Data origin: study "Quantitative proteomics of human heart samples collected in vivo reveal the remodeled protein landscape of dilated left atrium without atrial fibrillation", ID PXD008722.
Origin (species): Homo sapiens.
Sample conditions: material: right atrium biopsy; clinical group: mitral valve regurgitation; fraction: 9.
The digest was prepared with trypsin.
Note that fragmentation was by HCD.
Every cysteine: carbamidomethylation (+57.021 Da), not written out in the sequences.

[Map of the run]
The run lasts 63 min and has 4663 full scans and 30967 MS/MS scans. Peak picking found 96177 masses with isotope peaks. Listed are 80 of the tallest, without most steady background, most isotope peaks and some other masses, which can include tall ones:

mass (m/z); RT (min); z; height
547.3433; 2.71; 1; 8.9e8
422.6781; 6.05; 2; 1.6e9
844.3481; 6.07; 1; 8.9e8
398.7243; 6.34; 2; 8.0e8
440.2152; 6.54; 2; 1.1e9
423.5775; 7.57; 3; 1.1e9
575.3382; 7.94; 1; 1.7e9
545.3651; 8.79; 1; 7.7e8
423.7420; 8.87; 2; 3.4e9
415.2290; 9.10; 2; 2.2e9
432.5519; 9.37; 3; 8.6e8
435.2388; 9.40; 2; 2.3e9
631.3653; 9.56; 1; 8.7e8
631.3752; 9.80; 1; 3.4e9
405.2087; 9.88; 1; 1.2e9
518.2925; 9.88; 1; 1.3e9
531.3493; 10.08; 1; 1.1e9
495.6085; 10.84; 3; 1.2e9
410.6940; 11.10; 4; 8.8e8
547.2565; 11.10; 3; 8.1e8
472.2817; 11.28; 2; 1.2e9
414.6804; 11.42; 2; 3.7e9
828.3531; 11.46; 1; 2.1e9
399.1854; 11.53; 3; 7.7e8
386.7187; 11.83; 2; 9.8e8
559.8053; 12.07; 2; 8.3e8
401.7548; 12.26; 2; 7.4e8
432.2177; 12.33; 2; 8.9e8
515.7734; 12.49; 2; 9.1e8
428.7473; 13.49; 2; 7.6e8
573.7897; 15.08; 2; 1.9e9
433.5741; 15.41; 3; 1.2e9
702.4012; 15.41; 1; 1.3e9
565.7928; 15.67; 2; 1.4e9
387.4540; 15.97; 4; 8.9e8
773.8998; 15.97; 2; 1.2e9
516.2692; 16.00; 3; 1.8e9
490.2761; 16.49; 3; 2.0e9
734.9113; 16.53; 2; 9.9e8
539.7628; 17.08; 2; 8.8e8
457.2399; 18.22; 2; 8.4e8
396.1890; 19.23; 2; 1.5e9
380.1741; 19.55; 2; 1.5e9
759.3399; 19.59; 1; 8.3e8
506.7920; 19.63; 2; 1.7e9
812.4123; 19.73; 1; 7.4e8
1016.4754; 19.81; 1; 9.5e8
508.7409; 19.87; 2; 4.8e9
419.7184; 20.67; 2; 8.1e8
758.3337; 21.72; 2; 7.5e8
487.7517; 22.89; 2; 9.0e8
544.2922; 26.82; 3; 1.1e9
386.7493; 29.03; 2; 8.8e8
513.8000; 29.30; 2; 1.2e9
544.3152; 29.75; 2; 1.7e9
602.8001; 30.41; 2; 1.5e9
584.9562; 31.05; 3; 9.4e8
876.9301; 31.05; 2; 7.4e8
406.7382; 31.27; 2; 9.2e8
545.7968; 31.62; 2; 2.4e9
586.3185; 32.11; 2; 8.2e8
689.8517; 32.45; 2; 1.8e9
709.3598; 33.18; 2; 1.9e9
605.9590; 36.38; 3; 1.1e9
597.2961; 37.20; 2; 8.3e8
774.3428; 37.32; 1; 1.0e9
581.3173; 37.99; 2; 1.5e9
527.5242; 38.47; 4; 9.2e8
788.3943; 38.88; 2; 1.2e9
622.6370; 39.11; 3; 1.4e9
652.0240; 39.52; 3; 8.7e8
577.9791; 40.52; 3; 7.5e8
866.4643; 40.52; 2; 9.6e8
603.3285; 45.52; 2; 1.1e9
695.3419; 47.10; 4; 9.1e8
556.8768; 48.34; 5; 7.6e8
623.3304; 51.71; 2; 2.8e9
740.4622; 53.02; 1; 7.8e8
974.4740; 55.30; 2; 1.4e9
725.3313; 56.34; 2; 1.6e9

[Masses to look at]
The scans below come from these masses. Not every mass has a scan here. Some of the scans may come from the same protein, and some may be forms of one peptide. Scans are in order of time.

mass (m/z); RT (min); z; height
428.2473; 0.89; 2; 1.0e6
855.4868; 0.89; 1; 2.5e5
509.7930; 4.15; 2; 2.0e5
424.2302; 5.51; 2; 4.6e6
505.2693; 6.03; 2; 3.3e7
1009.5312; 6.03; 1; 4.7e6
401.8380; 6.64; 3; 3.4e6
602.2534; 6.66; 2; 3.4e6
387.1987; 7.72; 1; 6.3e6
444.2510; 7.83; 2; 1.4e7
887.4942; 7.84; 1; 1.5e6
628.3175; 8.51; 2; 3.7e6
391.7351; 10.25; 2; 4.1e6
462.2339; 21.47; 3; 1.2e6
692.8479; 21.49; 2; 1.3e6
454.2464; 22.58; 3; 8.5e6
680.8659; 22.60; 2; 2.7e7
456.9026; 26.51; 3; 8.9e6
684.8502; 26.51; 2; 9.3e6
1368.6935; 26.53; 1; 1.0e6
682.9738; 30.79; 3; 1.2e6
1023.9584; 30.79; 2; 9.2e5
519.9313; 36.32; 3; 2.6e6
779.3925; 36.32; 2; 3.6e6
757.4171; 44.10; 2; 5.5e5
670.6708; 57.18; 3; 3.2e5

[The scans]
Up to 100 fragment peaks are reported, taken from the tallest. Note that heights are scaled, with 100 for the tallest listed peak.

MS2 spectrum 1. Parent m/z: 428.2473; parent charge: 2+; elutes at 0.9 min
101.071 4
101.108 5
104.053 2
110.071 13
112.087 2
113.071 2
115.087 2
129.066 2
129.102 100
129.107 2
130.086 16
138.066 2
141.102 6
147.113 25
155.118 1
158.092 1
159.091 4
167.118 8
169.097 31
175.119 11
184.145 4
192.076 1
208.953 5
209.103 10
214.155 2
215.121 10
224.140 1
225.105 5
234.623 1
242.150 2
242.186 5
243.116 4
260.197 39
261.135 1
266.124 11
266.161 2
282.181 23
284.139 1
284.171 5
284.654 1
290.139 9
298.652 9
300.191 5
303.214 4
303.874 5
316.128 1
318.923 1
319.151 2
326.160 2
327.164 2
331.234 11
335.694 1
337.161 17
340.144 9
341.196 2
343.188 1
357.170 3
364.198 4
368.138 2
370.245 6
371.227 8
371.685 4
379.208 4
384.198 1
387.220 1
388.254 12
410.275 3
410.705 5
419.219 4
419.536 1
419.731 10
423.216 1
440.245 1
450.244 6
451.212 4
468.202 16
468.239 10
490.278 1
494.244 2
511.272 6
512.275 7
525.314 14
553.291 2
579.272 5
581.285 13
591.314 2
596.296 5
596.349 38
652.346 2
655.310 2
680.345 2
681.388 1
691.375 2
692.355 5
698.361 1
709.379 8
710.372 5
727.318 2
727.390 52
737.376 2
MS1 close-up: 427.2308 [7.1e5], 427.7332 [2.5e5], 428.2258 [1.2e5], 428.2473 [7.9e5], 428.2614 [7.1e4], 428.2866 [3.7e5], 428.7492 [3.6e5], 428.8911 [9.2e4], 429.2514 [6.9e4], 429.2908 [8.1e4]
Ions assigned: 147.113 = y1; 260.197 = y2; 388.254 = y3; 525.314 = y4; 596.349 = y5; 727.390 = y6; 364.198 = y6^2; 468.239 = b4; 234.623 = b4^2; 596.296 = b5; 298.652 = b5^2; 709.379 = b6; 129.102 = y1-H2O; 130.086 = y1-NH3; 242.186 = y2-H2O; 370.245 = y3-H2O; 371.227 = y3-NH3; 243.116 = b2-NH3; 451.212 = b4-NH3; 579.272 = b5-NH3; 290.139 = b5-NH3^2; 691.375 = b6-H2O; 692.355 = b6-NH3; 101.108 = a1; 440.245 = a4; 681.388 = a6; 419.731 = p-NH3^2; 209.103 = int AH; 214.155 = int QL-CO; 242.150 = int QL; 266.124 = int HQ; 337.161 = int AHQ; 340.144 = int MAH; 379.208 = int HQL; 450.244 = int AHQL; 468.202 = int MAHQ; 101.071 = immonium Q; 104.053 = immonium M; 110.071 = immonium H
Peptide call: KMAHQLK, confident

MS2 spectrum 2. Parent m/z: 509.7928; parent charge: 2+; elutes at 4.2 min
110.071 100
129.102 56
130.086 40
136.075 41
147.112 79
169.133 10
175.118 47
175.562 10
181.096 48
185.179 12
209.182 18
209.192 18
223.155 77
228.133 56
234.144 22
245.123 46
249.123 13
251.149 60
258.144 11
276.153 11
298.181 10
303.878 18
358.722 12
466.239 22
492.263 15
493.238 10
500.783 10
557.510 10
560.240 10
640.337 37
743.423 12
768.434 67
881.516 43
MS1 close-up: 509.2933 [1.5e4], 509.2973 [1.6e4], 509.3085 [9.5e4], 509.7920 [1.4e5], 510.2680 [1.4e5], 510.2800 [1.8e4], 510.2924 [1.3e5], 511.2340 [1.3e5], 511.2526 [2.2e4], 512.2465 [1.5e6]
Ions assigned: 147.112 = y1; 276.153 = y2; 640.337 = y5; 768.434 = y6; 881.516 = y7; 251.149 = b2; 743.423 = b6; 129.102 = y1-H2O; 130.086 = y1-NH3; 258.144 = y2-H2O; 223.155 = a2; 500.783 = p-H2O^2; 228.133 = int NL; 110.071 = immonium H
Peptide call: HLKHNLEK, probable

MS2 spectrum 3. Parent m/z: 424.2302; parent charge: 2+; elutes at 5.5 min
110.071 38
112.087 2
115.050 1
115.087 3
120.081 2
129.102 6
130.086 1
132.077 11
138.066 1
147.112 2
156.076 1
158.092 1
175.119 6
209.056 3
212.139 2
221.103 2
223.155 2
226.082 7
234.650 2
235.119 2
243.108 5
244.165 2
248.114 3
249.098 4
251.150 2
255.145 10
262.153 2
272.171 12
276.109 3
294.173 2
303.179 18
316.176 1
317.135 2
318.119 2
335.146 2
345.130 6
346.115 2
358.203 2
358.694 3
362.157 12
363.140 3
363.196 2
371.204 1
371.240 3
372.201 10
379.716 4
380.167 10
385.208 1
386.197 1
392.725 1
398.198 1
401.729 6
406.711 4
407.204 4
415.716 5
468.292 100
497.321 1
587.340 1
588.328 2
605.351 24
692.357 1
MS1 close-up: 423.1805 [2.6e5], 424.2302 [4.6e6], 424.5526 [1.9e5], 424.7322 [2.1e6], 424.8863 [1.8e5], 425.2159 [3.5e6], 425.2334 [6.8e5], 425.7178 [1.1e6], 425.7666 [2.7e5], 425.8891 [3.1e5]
Ions assigned: 175.119 = y1; 272.171 = y2; 371.240 = y3; 468.292 = y4; 234.650 = y4^2; 605.351 = y5; 303.179 = y5^2; 243.108 = b2; 380.167 = b3; 158.092 = y1-NH3; 255.145 = y2-NH3; 588.328 = y5-NH3; 358.694 = y6-NH3^2; 226.082 = b2-NH3; 362.157 = b3-H2O; 363.140 = b3-NH3; 415.716 = p-NH3^2; 235.119 = int HP; 110.071 = immonium H; 112.087 = immonium R-NH3
Peptide call: NQHPVPR, confident

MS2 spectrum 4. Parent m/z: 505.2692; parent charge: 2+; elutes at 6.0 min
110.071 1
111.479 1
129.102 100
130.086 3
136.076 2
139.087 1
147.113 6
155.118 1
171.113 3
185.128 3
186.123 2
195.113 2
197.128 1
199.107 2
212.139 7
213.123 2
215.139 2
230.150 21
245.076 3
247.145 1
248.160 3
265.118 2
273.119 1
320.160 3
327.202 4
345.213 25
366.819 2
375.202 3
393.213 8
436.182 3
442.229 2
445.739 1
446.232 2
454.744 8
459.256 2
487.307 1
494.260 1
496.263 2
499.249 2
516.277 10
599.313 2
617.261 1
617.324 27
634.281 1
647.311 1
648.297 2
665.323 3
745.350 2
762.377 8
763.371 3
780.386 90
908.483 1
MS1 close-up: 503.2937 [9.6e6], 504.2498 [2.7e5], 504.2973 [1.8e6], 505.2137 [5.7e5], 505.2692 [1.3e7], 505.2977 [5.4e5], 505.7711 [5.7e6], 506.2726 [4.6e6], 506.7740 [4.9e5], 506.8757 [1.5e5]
Ions assigned: 147.113 = y1; 248.160 = y2; 345.213 = y3; 459.256 = y4; 516.277 = y5; 617.324 = y6; 780.386 = y7; 908.483 = y8; 454.744 = y8^2; 230.150 = b2; 393.213 = b3; 494.260 = b4; 665.323 = b6; 762.377 = b7; 129.102 = y1-H2O; 130.086 = y1-NH3; 327.202 = y3-H2O; 442.229 = y4-NH3; 499.249 = y5-NH3; 599.313 = y6-H2O; 445.739 = y8-H2O^2; 446.232 = y8-NH3^2; 212.139 = b2-H2O; 213.123 = b2-NH3; 375.202 = b3-H2O; 647.311 = b6-H2O; 648.297 = b6-NH3; 745.350 = b7-NH3; 496.263 = p-H2O^2; 171.113 = int PT-CO; 199.107 = int PT; 265.118 = int YT; 273.119 = int TGN; 436.182 = int YTGN; 136.076 = immonium Y
Peptide call: TKYTGNPTK, confident

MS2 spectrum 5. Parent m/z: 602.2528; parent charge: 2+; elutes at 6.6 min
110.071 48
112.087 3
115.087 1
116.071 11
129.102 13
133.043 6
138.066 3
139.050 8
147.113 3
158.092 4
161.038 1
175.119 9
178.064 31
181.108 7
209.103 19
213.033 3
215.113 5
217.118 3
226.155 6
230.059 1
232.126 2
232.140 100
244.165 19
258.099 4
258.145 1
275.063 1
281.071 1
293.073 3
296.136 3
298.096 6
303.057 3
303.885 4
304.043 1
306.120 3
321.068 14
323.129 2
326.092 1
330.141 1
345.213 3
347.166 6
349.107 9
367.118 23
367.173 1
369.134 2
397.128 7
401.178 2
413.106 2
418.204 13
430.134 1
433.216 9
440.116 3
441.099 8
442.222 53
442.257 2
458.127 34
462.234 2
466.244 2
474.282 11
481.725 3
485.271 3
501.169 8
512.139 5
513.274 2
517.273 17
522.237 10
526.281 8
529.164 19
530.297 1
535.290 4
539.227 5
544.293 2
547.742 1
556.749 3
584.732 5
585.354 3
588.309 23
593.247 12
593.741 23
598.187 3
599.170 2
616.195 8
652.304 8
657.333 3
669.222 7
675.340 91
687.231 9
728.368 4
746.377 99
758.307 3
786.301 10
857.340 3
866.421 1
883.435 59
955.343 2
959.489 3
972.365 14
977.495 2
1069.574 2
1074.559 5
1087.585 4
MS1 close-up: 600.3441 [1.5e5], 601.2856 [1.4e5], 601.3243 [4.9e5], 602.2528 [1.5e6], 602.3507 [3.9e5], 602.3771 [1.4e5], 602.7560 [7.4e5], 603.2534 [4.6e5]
Ions assigned: 175.119 = y1; 232.140 = y2; 347.166 = y3; 418.204 = y4; 517.273 = y5; 588.309 = y6; 675.340 = y7; 746.377 = y8; 883.435 = y9; 442.222 = y9^2; 522.237 = y10^2; 321.068 = b2; 458.127 = b3; 529.164 = b4; 616.195 = b5; 687.231 = b6; 786.301 = b7; 857.340 = b8; 972.365 = b9; 158.092 = y1-NH3; 215.113 = y2-NH3; 330.141 = y3-NH3; 401.178 = y4-NH3; 657.333 = y7-H2O; 728.368 = y8-H2O; 433.216 = y9-H2O^2; 303.057 = b2-H2O; 440.116 = b3-H2O; 598.187 = b5-H2O; 669.222 = b6-H2O; 133.043 = a1; 293.073 = a2; 430.134 = a3; 501.169 = a4; 758.307 = a7; 593.247 = p-H2O^2; 593.741 = p-NH3^2; 181.108 = int HA-CO; 209.103 = int HA; 258.145 = int SAV; 296.136 = int HAS; 298.096 = int CH; 367.173 = int HASA; 369.134 = int CHA; 110.071 = immonium H; 112.087 = immonium R-NH3
Peptide call: CCHASAVADGR, confident

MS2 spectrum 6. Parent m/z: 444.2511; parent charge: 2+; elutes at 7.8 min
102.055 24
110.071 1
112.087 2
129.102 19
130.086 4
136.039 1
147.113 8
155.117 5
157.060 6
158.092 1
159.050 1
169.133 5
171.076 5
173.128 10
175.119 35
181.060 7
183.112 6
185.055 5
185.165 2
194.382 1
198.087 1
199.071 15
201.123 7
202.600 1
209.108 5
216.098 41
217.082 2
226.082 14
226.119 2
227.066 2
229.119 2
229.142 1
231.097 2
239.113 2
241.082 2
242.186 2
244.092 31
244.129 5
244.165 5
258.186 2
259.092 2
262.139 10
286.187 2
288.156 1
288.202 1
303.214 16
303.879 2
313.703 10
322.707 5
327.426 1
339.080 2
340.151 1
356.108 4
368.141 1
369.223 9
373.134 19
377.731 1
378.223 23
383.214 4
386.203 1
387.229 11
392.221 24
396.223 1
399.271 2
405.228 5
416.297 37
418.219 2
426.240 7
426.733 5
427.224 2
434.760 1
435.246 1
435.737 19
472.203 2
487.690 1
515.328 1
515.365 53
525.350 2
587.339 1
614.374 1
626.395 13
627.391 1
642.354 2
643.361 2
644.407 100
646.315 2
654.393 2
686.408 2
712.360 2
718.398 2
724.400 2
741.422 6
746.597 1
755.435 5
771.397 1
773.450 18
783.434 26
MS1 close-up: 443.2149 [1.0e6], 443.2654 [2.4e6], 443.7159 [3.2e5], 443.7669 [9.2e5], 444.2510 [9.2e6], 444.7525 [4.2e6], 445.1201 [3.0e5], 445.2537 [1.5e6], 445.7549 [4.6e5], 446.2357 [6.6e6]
Ions assigned: 175.119 = y1; 303.214 = y2; 416.297 = y3; 515.365 = y4; 258.186 = y4^2; 644.407 = y5; 322.707 = y5^2; 773.450 = y6; 387.229 = y6^2; 244.092 = b2; 373.134 = b3; 472.203 = b4; 158.092 = y1-NH3; 286.187 = y2-NH3; 399.271 = y3-NH3; 626.395 = y5-H2O; 313.703 = y5-H2O^2; 755.435 = y6-H2O; 378.223 = y6-H2O^2; 226.082 = b2-H2O; 227.066 = b2-NH3; 356.108 = b3-NH3; 216.098 = a2; 435.246 = p-H2O^2; 435.737 = p-NH3^2; 201.123 = int EV-CO; 229.119 = int EV; 231.097 = int EE-CO; 241.082 = int EE-H2O; 242.186 = int LK; 259.092 = int EE; 102.055 = immonium E; 112.087 = immonium R-NH3
Peptide call: NEEVLKR, confident

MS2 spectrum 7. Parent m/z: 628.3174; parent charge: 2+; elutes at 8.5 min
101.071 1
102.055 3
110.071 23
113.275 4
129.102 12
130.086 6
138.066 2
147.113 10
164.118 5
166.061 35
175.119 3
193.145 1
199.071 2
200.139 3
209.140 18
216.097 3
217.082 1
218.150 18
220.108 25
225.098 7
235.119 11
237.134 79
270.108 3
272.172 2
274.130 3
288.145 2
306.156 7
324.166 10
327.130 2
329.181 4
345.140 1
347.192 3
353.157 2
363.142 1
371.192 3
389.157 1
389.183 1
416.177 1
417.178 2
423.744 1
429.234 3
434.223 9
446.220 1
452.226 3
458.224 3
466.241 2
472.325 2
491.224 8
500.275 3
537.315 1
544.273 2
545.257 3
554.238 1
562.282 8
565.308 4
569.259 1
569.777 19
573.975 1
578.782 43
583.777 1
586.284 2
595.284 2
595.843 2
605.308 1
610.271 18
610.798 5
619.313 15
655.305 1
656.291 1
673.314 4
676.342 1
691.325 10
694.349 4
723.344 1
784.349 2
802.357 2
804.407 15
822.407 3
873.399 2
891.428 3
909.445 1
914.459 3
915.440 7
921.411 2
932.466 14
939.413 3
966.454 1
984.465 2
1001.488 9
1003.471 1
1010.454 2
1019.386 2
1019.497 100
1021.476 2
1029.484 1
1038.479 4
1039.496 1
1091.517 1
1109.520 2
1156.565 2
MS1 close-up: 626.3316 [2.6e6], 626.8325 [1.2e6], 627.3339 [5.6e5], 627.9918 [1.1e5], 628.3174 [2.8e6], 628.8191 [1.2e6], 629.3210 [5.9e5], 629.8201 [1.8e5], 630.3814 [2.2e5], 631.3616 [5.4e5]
Ions assigned: 147.113 = y1; 218.150 = y2; 347.192 = y3; 434.223 = y4; 562.282 = y5; 691.325 = y6; 804.407 = y7; 932.466 = y8; 1019.497 = y9; 1156.565 = y10; 578.782 = y10^2; 237.134 = b2; 324.166 = b3; 452.226 = b4; 565.308 = b5; 694.349 = b6; 822.407 = b7; 909.445 = b8; 1038.479 = b9; 1109.520 = b10; 129.102 = y1-H2O; 130.086 = y1-NH3; 200.139 = y2-H2O; 329.181 = y3-H2O; 544.273 = y5-H2O; 545.257 = y5-NH3; 673.314 = y6-H2O; 914.459 = y8-H2O; 915.440 = y8-NH3; 458.224 = y8-NH3^2; 1001.488 = y9-H2O; 569.777 = y10-H2O^2; 306.156 = b3-H2O; 676.342 = b6-H2O; 891.428 = b8-H2O; 446.220 = b8-H2O^2; 1091.517 = b10-H2O; 209.140 = a2; 537.315 = a5; 619.313 = p-H2O^2; 199.071 = int SE-H2O; 216.097 = int SQ; 217.082 = int SE; 225.098 = int HS; 327.130 = int EQS-H2O; 345.140 = int EQS; 353.157 = int HSQ; 371.192 = int QLE; 416.177 = int QSEA; 466.241 = int HSQL; 101.071 = immonium Q; 102.055 = immonium E; 110.071 = immonium H
Peptide call: VHSQLEQSEAK, confident

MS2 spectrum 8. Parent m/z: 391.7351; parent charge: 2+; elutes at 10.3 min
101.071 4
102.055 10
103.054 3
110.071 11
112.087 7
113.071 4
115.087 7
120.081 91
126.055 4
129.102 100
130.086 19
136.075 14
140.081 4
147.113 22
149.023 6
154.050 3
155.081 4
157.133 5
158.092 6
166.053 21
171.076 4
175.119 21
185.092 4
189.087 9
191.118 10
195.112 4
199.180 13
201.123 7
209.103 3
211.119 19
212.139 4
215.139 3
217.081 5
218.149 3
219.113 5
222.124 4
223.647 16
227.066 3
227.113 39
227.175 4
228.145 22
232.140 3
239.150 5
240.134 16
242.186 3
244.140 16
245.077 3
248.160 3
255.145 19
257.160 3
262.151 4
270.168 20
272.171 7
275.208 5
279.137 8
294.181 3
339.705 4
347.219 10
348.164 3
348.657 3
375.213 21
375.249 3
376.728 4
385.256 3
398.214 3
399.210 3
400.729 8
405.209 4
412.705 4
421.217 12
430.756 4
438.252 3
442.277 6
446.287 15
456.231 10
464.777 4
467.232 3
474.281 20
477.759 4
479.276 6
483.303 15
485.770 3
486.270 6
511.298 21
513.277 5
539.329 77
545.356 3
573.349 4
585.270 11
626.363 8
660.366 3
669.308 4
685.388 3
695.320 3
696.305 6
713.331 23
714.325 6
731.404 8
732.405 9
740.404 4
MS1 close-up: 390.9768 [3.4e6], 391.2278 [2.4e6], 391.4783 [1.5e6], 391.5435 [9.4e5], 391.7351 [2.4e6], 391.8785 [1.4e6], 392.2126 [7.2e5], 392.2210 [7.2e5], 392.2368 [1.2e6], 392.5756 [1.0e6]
Ions assigned: 175.119 = y1; 272.171 = y2; 385.256 = y3; 442.277 = y4; 539.329 = y5; 270.168 = y5^2; 244.140 = b2; 398.214 = b4; 511.298 = b5; 158.092 = y1-NH3; 255.145 = y2-NH3; 339.705 = y6-NH3^2; 227.113 = b2-NH3; 483.303 = a5; 112.087 = immonium R-NH3
Peptide call: SRPGIPR, confident

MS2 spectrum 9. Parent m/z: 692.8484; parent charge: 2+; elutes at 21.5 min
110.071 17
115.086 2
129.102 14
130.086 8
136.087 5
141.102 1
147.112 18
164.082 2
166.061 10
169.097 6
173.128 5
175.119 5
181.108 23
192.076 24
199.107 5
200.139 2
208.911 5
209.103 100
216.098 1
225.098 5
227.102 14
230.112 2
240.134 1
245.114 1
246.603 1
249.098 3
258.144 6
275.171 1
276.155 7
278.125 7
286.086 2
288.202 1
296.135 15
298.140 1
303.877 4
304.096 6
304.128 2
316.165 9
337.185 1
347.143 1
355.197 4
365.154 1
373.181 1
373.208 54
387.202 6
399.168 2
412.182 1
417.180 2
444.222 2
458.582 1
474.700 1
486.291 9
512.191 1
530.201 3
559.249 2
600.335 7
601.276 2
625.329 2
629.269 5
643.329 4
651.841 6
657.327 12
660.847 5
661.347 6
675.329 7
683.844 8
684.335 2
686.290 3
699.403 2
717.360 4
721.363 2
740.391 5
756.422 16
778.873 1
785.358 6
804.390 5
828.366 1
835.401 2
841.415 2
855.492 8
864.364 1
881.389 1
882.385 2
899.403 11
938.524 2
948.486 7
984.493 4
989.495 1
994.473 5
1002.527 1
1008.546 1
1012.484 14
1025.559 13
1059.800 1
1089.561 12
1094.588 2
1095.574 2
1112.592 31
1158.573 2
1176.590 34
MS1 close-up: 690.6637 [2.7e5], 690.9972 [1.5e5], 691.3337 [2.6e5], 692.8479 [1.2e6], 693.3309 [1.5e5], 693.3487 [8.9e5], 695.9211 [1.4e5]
Ions assigned: 147.112 = y1; 276.155 = y2; 373.208 = y3; 486.291 = y4; 600.335 = y5; 699.403 = y6; 756.422 = y7; 855.492 = y8; 1002.527 = y9; 1089.561 = y10; 1176.590 = y11; 657.327 = y12^2; 209.103 = b2; 296.135 = b3; 530.201 = b5; 629.269 = b6; 686.290 = b7; 785.358 = b8; 899.403 = b9; 1012.484 = b10; 129.102 = y1-H2O; 130.086 = y1-NH3; 258.144 = y2-H2O; 355.197 = y3-H2O; 938.524 = y9-CH4SO; 1025.559 = y10-CH4SO; 1112.592 = y11-CH4SO; 1158.573 = y11-H2O; 625.329 = y12-CH4SO^2; 278.125 = b3-H2O; 365.154 = b4-H2O; 512.191 = b5-H2O; 721.363 = b8-CH4SO; 835.401 = b9-CH4SO; 881.389 = b9-H2O; 948.486 = b10-CH4SO; 994.473 = b10-H2O; 181.108 = a2; 601.276 = a6; 984.493 = a10; 660.847 = p-CH4SO^2; 683.844 = p-H2O^2; 684.335 = p-NH3^2; 199.107 = int PQ[+0.9840]-CO; 225.098 = int HS; 227.102 = int PQ[+0.9840]; 110.071 = immonium H; 661.347 = p-CH4SO^2 iso1
Peptide call: AHSSM[+15.9949]VGVNLPQ[+0.9840]K, confident

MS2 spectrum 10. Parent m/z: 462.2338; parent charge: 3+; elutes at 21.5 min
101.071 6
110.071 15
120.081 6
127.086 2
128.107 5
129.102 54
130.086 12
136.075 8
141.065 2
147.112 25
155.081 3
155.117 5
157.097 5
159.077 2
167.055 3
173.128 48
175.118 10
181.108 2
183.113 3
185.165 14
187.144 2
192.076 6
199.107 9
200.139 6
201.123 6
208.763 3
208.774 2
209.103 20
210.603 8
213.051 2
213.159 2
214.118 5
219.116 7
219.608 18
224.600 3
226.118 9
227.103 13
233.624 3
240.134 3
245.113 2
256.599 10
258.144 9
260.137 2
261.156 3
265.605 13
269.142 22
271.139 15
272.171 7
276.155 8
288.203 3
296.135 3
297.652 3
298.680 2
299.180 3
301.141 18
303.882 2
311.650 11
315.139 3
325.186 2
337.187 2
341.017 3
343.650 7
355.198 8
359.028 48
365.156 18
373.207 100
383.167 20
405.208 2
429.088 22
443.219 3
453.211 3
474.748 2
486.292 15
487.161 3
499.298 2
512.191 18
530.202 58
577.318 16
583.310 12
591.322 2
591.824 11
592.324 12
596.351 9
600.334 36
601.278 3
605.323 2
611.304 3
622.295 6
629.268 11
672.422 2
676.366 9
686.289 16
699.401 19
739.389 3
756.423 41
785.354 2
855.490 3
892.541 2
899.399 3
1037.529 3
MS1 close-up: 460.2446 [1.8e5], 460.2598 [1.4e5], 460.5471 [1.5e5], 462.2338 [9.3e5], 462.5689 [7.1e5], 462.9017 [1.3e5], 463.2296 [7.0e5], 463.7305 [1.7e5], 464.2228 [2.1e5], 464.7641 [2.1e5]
Same neutral mass as scan 9, in a different charge state and at about the same time. Recurring here: scan 9's y1, y2, y3, y4, y5, y6, y7 and y8.
Ions assigned: 147.112 = y1; 276.155 = y2; 373.207 = y3; 486.292 = y4; 600.334 = y5; 699.401 = y6; 756.423 = y7; 855.490 = y8; 209.103 = b2; 296.135 = b3; 383.167 = b4; 530.202 = b5; 265.605 = b5^2; 629.268 = b6; 315.139 = b6^2; 686.289 = b7; 343.650 = b7^2; 785.354 = b8; 899.399 = b9; 129.102 = y1-H2O; 130.086 = y1-NH3; 258.144 = y2-H2O; 355.198 = y3-H2O; 583.310 = y5-NH3; 365.156 = b4-H2O; 512.191 = b5-H2O; 256.599 = b5-H2O^2; 622.295 = b7-CH4SO; 181.108 = a2; 601.278 = a6; 157.097 = int VG; 199.107 = int PQ[+0.9840]-CO; 214.118 = int VN; 227.103 = int PQ[+0.9840]; 271.139 = int GVN; 325.186 = int NLP; 110.071 = immonium H
Peptide call: AHSSM[+15.9949]VGVNLPQ[+0.9840]K, confident

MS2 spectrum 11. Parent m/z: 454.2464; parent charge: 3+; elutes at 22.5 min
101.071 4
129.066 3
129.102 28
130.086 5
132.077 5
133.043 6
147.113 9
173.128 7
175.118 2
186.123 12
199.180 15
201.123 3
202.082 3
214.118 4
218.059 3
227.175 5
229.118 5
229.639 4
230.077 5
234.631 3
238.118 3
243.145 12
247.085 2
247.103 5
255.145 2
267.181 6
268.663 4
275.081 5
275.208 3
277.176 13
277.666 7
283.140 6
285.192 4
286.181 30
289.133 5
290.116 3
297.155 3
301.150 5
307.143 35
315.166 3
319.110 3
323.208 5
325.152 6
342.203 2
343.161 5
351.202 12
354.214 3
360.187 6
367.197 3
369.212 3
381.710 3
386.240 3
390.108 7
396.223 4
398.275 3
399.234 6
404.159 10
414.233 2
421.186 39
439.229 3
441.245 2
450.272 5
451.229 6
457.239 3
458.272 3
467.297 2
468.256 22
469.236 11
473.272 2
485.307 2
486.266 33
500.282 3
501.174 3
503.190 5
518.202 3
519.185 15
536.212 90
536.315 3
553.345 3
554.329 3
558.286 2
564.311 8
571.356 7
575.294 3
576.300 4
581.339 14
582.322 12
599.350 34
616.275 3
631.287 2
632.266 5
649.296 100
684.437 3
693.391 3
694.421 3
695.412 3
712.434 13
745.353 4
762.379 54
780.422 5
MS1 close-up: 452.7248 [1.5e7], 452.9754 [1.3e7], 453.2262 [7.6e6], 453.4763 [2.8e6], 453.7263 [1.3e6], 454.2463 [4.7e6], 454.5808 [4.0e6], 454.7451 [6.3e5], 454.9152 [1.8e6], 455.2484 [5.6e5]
Ions assigned: 147.113 = y1; 307.143 = y2; 421.186 = y3; 536.212 = y4; 649.296 = y5; 325.152 = y5^2; 762.379 = y6; 186.123 = b2; 285.192 = b3; 399.234 = b4; 486.266 = b5; 599.350 = b6; 712.434 = b7; 129.102 = y1-H2O; 130.086 = y1-NH3; 289.133 = y2-H2O; 290.116 = y2-NH3; 404.159 = y3-NH3; 518.202 = y4-H2O; 519.185 = y4-NH3; 631.287 = y5-H2O; 632.266 = y5-NH3; 745.353 = y6-NH3; 267.181 = b3-H2O; 468.256 = b5-H2O; 469.236 = b5-NH3; 234.631 = b5-H2O^2; 581.339 = b6-H2O; 582.322 = b6-NH3; 694.421 = b7-H2O; 695.412 = b7-NH3; 458.272 = a5; 571.356 = a6; 684.437 = a7; 173.128 = int SI-CO; 199.180 = int II-CO; 201.123 = int SI; 202.082 = int NS; 214.118 = int VN; 227.175 = int II; 229.118 = int ID; 230.077 = int DN; 247.085 = int NC-CO; 275.081 = int NC; 283.140 = int VNS-H2O; 297.155 = int NSI-H2O; 301.150 = int VNS; 315.166 = int NSI; 342.203 = int IID; 343.161 = int IDN; 390.108 = int DNC; 414.233 = int VNSI; 503.190 = int IDNC; 133.043 = immonium C(cam)
Peptide call: GKVNSIIIDNCK, confident

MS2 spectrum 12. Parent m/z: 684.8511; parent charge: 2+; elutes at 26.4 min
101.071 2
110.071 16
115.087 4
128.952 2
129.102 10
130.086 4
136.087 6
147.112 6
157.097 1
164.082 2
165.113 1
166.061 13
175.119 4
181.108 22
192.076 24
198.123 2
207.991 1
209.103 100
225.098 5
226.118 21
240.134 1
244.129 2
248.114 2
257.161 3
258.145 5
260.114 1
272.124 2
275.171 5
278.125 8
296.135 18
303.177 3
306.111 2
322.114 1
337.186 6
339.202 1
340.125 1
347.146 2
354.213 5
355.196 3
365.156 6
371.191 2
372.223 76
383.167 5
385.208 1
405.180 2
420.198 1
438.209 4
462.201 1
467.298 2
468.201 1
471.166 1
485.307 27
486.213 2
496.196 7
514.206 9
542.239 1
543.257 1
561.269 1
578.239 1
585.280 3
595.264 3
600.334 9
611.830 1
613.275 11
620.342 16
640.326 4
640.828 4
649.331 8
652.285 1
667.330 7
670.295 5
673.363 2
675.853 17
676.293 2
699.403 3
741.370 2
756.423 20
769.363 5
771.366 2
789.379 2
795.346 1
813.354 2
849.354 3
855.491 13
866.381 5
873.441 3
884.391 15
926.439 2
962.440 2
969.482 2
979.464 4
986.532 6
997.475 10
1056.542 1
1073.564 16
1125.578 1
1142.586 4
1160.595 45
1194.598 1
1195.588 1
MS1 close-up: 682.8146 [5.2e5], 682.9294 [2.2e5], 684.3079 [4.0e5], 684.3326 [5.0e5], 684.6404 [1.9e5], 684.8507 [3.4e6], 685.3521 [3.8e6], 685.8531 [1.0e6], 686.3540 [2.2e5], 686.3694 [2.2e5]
Relative to scan 10, the neutral mass is about 15.99 Da lighter. Recurring here: scan 10's b2, b3, b4, y1, y5, y6, y7 and y8. Moved by the same mass: scan 10's b5 to 514.206, b6 to 613.275, b7 to 670.295, b8 to 769.363.
Ions assigned: 147.112 = y1; 275.171 = y2; 372.223 = y3; 485.307 = y4; 600.334 = y5; 699.403 = y6; 756.423 = y7; 855.491 = y8; 986.532 = y9; 1073.564 = y10; 1160.595 = y11; 649.331 = y12^2; 209.103 = b2; 296.135 = b3; 383.167 = b4; 514.206 = b5; 613.275 = b6; 670.295 = b7; 769.363 = b8; 884.391 = b9; 997.475 = b10; 129.102 = y1-H2O; 130.086 = y1-NH3; 257.161 = y2-H2O; 258.145 = y2-NH3; 354.213 = y3-H2O; 355.196 = y3-NH3; 467.298 = y4-H2O; 1056.542 = y10-NH3; 1142.586 = y11-H2O; 640.326 = y12-H2O^2; 278.125 = b3-H2O; 365.156 = b4-H2O; 496.196 = b5-H2O; 595.264 = b6-H2O; 652.285 = b7-H2O; 866.381 = b9-H2O; 979.464 = b10-H2O; 181.108 = a2; 486.213 = a5; 585.280 = a6; 741.370 = a8; 969.482 = a10; 157.097 = int VG; 198.123 = int PQ-CO; 225.098 = int HS; 226.118 = int PQ; 272.124 = int GVN[+0.9840]; 306.111 = int SSM; 339.202 = int LPQ; 371.191 = int VGVN[+0.9840]; 385.208 = int GVN[+0.9840]L; 405.180 = int SSMV; 101.071 = immonium Q; 110.071 = immonium H; 640.828 = y12-H2O^2 iso1
Peptide call: AHSSMVGVN[+0.9840]LPQK, confident

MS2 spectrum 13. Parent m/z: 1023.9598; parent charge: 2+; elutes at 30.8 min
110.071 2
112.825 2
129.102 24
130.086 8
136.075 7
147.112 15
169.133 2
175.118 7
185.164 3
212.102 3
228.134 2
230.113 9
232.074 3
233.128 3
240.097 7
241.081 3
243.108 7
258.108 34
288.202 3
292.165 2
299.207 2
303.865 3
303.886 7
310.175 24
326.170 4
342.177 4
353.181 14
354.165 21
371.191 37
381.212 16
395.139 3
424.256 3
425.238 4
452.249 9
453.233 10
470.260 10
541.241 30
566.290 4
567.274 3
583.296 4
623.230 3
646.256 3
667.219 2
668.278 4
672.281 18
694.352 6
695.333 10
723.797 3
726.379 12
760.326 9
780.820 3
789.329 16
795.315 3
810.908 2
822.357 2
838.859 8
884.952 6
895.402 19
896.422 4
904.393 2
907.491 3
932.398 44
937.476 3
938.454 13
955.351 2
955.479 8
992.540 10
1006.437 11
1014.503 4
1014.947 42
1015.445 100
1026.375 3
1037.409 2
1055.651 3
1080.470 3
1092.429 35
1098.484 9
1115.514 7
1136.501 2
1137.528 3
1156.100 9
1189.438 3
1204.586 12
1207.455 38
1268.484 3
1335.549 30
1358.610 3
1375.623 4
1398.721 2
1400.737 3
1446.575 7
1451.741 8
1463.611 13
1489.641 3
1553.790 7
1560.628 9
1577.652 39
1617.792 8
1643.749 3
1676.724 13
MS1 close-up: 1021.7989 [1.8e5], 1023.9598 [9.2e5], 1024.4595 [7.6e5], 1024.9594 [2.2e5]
Ions assigned: 147.112 = y1; 310.175 = y2; 381.212 = y3; 541.241 = y4; 672.281 = y5; 932.398 = y7; 1092.429 = y8; 1207.455 = y9; 1335.549 = y10; 668.278 = y10^2; 1463.611 = y11; 1577.652 = y12; 789.329 = y12^2; 1676.724 = y13; 838.859 = y13^2; 895.402 = y14^2; 258.108 = b2; 371.191 = b3; 470.260 = b4; 955.479 = b8; 1115.514 = b9; 1375.623 = b11; 129.102 = y1-H2O; 130.086 = y1-NH3; 292.165 = y2-H2O; 1189.438 = y9-H2O; 1446.575 = y11-NH3; 723.797 = y11-NH3^2; 1560.628 = y12-NH3; 780.820 = y12-NH3^2; 240.097 = b2-H2O; 241.081 = b2-NH3; 353.181 = b3-H2O; 354.165 = b3-NH3; 452.249 = b4-H2O; 453.233 = b4-NH3; 566.290 = b5-H2O; 567.274 = b5-NH3; 694.352 = b6-H2O; 695.333 = b6-NH3; 937.476 = b8-H2O; 938.454 = b8-NH3; 1098.484 = b9-NH3; 1358.610 = b11-NH3; 1489.641 = b12-NH3; 230.113 = a2; 1014.947 = p-H2O^2; 1015.445 = p-NH3^2; 232.074 = int CA; 243.108 = int NQ; 342.177 = int VNQ; 395.139 = int CAY; 623.230 = int PYMCA; 136.075 = immonium Y
Peptide call: QELVNQKDCPYMCAYK, confident

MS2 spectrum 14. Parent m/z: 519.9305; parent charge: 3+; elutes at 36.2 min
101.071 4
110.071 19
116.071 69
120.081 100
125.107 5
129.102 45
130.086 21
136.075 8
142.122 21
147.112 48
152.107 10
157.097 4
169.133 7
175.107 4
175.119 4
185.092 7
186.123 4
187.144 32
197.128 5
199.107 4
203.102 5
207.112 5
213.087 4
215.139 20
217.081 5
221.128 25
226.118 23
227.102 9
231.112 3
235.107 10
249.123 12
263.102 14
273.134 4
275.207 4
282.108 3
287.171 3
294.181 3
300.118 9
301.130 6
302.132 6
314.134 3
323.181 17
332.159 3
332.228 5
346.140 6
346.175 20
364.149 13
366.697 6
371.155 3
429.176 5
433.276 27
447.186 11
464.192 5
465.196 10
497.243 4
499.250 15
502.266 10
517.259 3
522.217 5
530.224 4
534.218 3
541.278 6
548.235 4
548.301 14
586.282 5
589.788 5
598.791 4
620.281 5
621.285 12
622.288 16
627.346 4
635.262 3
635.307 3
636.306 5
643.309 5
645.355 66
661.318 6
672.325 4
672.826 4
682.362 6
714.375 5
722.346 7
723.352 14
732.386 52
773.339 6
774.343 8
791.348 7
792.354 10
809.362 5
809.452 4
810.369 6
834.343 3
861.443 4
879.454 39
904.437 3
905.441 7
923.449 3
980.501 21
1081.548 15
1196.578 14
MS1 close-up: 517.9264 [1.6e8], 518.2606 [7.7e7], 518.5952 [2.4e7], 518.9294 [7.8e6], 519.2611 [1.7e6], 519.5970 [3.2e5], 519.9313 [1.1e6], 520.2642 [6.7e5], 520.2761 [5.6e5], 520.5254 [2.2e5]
Ions assigned: 147.112 = y1; 275.207 = y2; 332.228 = y3; 433.276 = y4; 548.301 = y5; 645.355 = y6; 323.181 = y6^2; 732.386 = y7; 366.697 = y7^2; 879.454 = y8; 980.501 = y9; 1081.548 = y10; 541.278 = y10^2; 1196.578 = y11; 598.791 = y11^2; 672.325 = y12^2; 215.139 = b2; 129.102 = y1-H2O; 130.086 = y1-NH3; 627.346 = y6-H2O; 714.375 = y7-H2O; 861.443 = y8-H2O; 589.788 = y11-H2O^2; 197.128 = b2-H2O; 661.318 = b6-H2O; 187.144 = a2; 157.097 = int SP-CO; 175.107 = int TT-CO; 185.092 = int SP; 186.123 = int GK; 203.102 = int TT; 207.112 = int FS-CO; 213.087 = int PN[+0.9840]; 217.081 = int DT; 221.128 = int TF-CO; 231.112 = int TF-H2O; 235.107 = int FS; 249.123 = int TF; 263.102 = int FD; 282.108 = int SPN[+0.9840]-H2O; 287.171 = int TGK; 300.118 = int SPN[+0.9840]; 314.134 = int PN[+0.9840]T; 332.159 = int FSP; 346.140 = int TFD-H2O; 364.149 = int TFD; 371.155 = int PN[+0.9840]TG; 447.186 = int FSPN[+0.9840]; 465.196 = int TFDT; 499.250 = int PN[+0.9840]TGK; 120.081 = immonium F; 672.826 = y12^2 iso1
Peptide call: LTFDTTFSPN[+0.9840]TGKK, confident

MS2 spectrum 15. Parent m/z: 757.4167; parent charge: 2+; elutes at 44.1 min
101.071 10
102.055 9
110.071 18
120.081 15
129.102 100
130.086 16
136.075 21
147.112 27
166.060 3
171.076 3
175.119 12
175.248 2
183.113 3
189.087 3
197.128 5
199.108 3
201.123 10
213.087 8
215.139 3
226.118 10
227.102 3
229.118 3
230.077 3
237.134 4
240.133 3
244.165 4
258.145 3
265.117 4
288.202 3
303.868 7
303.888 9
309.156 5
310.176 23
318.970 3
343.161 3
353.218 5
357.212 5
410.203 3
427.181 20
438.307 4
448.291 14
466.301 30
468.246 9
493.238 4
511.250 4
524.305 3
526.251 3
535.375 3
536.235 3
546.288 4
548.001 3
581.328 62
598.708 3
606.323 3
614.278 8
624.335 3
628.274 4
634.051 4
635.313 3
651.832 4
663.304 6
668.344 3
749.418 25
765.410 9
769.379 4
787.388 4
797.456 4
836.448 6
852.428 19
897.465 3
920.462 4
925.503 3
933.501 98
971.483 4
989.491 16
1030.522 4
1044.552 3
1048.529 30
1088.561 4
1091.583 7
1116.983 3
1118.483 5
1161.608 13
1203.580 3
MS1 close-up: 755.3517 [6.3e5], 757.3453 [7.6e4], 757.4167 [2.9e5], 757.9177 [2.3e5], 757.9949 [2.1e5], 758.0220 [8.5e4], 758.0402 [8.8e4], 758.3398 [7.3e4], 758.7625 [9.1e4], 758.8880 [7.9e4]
Ions assigned: 147.112 = y1; 310.176 = y2; 524.305 = y4; 749.418 = y6; 836.448 = y7; 933.501 = y8; 1048.529 = y9; 1161.608 = y10; 353.218 = b3; 466.301 = b4; 581.328 = b5; 765.410 = b7; 546.288 = b10^2; 129.102 = y1-H2O; 130.086 = y1-NH3; 1030.522 = y9-H2O; 448.291 = b4-H2O; 197.128 = a2; 438.307 = a4; 201.123 = int LD-CO; 213.087 = int DP; 215.139 = int TI; 226.118 = int PQ; 229.118 = int LD; 357.212 = int KLD; 410.203 = int PSPQ; 511.250 = int PSPQT; 624.335 = int PSPQTI; 101.071 = immonium Q; 136.075 = immonium Y
Peptide call: [-17.0265]-QIKLDPSPQTIYK, confident

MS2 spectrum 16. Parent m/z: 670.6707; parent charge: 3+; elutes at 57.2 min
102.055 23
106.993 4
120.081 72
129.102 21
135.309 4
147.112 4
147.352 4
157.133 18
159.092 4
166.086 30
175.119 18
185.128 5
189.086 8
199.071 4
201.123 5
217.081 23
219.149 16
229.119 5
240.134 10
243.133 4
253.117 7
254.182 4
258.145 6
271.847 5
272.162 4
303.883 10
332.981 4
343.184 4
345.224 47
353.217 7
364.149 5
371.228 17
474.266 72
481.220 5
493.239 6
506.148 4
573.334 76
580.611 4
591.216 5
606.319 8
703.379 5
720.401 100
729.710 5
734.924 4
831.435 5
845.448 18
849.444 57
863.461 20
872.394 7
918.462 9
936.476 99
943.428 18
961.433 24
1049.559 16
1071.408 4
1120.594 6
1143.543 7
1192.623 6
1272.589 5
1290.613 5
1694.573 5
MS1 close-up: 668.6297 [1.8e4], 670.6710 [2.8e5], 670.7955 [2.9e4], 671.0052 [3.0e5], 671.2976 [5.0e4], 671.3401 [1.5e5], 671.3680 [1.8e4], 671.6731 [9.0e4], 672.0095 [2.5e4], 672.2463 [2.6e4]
Ions assigned: 175.119 = y1; 345.224 = y3; 474.266 = y4; 573.334 = y5; 720.401 = y6; 849.444 = y7; 936.476 = y8; 1049.559 = y9; 1120.594 = y10; 258.145 = b2; 371.228 = b3; 961.433 = b9; 481.220 = b9^2; 703.379 = y6-NH3; 831.435 = y7-H2O; 240.134 = b2-H2O; 353.217 = b3-H2O; 872.394 = b8-H2O; 863.461 = b9-H3PO4; 943.428 = b9-H2O; 1143.543 = b11-H2O; 1192.623 = b12-H3PO4; 1272.589 = b12-H2O; 102.055 = a1; 157.133 = int AL-CO; 185.128 = int AL; 189.086 = int SE-CO; 199.071 = int SE-H2O; 201.123 = int LS; 217.081 = int SE; 229.119 = int VE; 272.162 = int ALS; 364.149 = int SEF; 591.216 = int PS[+79.9663]PSAA; 120.081 = immonium F
Peptide call: EKLPS[+79.9663]PSAALSEFVEGLR, probable; EKLPSPS[+79.9663]AALSEFVEGLR, unlikely

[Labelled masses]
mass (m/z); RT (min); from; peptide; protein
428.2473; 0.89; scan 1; KMAHQLK; MYO18B
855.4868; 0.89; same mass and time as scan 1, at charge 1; KMAHQLK; MYO18B
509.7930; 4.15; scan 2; HLKHNLEK; ROCK1
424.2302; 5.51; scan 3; NQHPVPR; TACC2
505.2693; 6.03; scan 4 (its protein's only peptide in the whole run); TKYTGNPTK; PCYOX1 (rests on one peptide)
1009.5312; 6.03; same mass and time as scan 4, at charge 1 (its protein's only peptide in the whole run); TKYTGNPTK; PCYOX1 (rests on one peptide)
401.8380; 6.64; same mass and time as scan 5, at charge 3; CCHASAVADGR; KLHL31
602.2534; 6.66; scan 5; CCHASAVADGR; KLHL31
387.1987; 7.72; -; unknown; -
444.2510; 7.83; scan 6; NEEVLKR; TACC2
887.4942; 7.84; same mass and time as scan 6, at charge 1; NEEVLKR; TACC2
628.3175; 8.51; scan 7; VHSQLEQSEAK; MYO18B
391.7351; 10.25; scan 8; SRPGIPR; MYO18B
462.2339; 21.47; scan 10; AHSSM[+15.9949]VGVNLPQ[+0.9840]K; PGK1
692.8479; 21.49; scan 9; AHSSM[+15.9949]VGVNLPQ[+0.9840]K; PGK1
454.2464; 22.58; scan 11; GKVNSIIIDNCK; CAP2
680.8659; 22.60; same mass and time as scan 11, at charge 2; GKVNSIIIDNCK; CAP2
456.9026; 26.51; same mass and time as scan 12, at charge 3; AHSSMVGVN[+0.9840]LPQK; PGK1
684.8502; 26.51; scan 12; AHSSMVGVN[+0.9840]LPQK; PGK1
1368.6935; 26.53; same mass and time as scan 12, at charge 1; AHSSMVGVN[+0.9840]LPQK; PGK1
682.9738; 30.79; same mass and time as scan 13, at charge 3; QELVNQKDCPYMCAYK; PITPNA
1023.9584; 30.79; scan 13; QELVNQKDCPYMCAYK; PITPNA
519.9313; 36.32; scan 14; LTFDTTFSPN[+0.9840]TGKK; VDAC2
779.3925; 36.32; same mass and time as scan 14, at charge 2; LTFDTTFSPN[+0.9840]TGKK; VDAC2
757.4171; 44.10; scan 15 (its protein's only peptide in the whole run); [-17.0265]-QIKLDPSPQTIYK; EIF4G2 (rests on one peptide)
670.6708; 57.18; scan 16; EKLPS[+79.9663]PSAALSEFVEGLR (site uncertain); MYO18B

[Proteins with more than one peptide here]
- Scans 1, 7, 8 and 16: 4 peptides of Unconventional myosin-XVIIIb (MYO18B, Q8IUG5). These scans cover residues 1569-1575, 1836-1846, 2241-2258 and 2526-2532 of its 2567 residues.
- Scans 3 and 6: 2 peptides of Transforming acidic coiled-coil-containing protein 2 (TACC2, O95359). These scans cover residues 2591-2597 and 2852-2858 of its 2948 residues.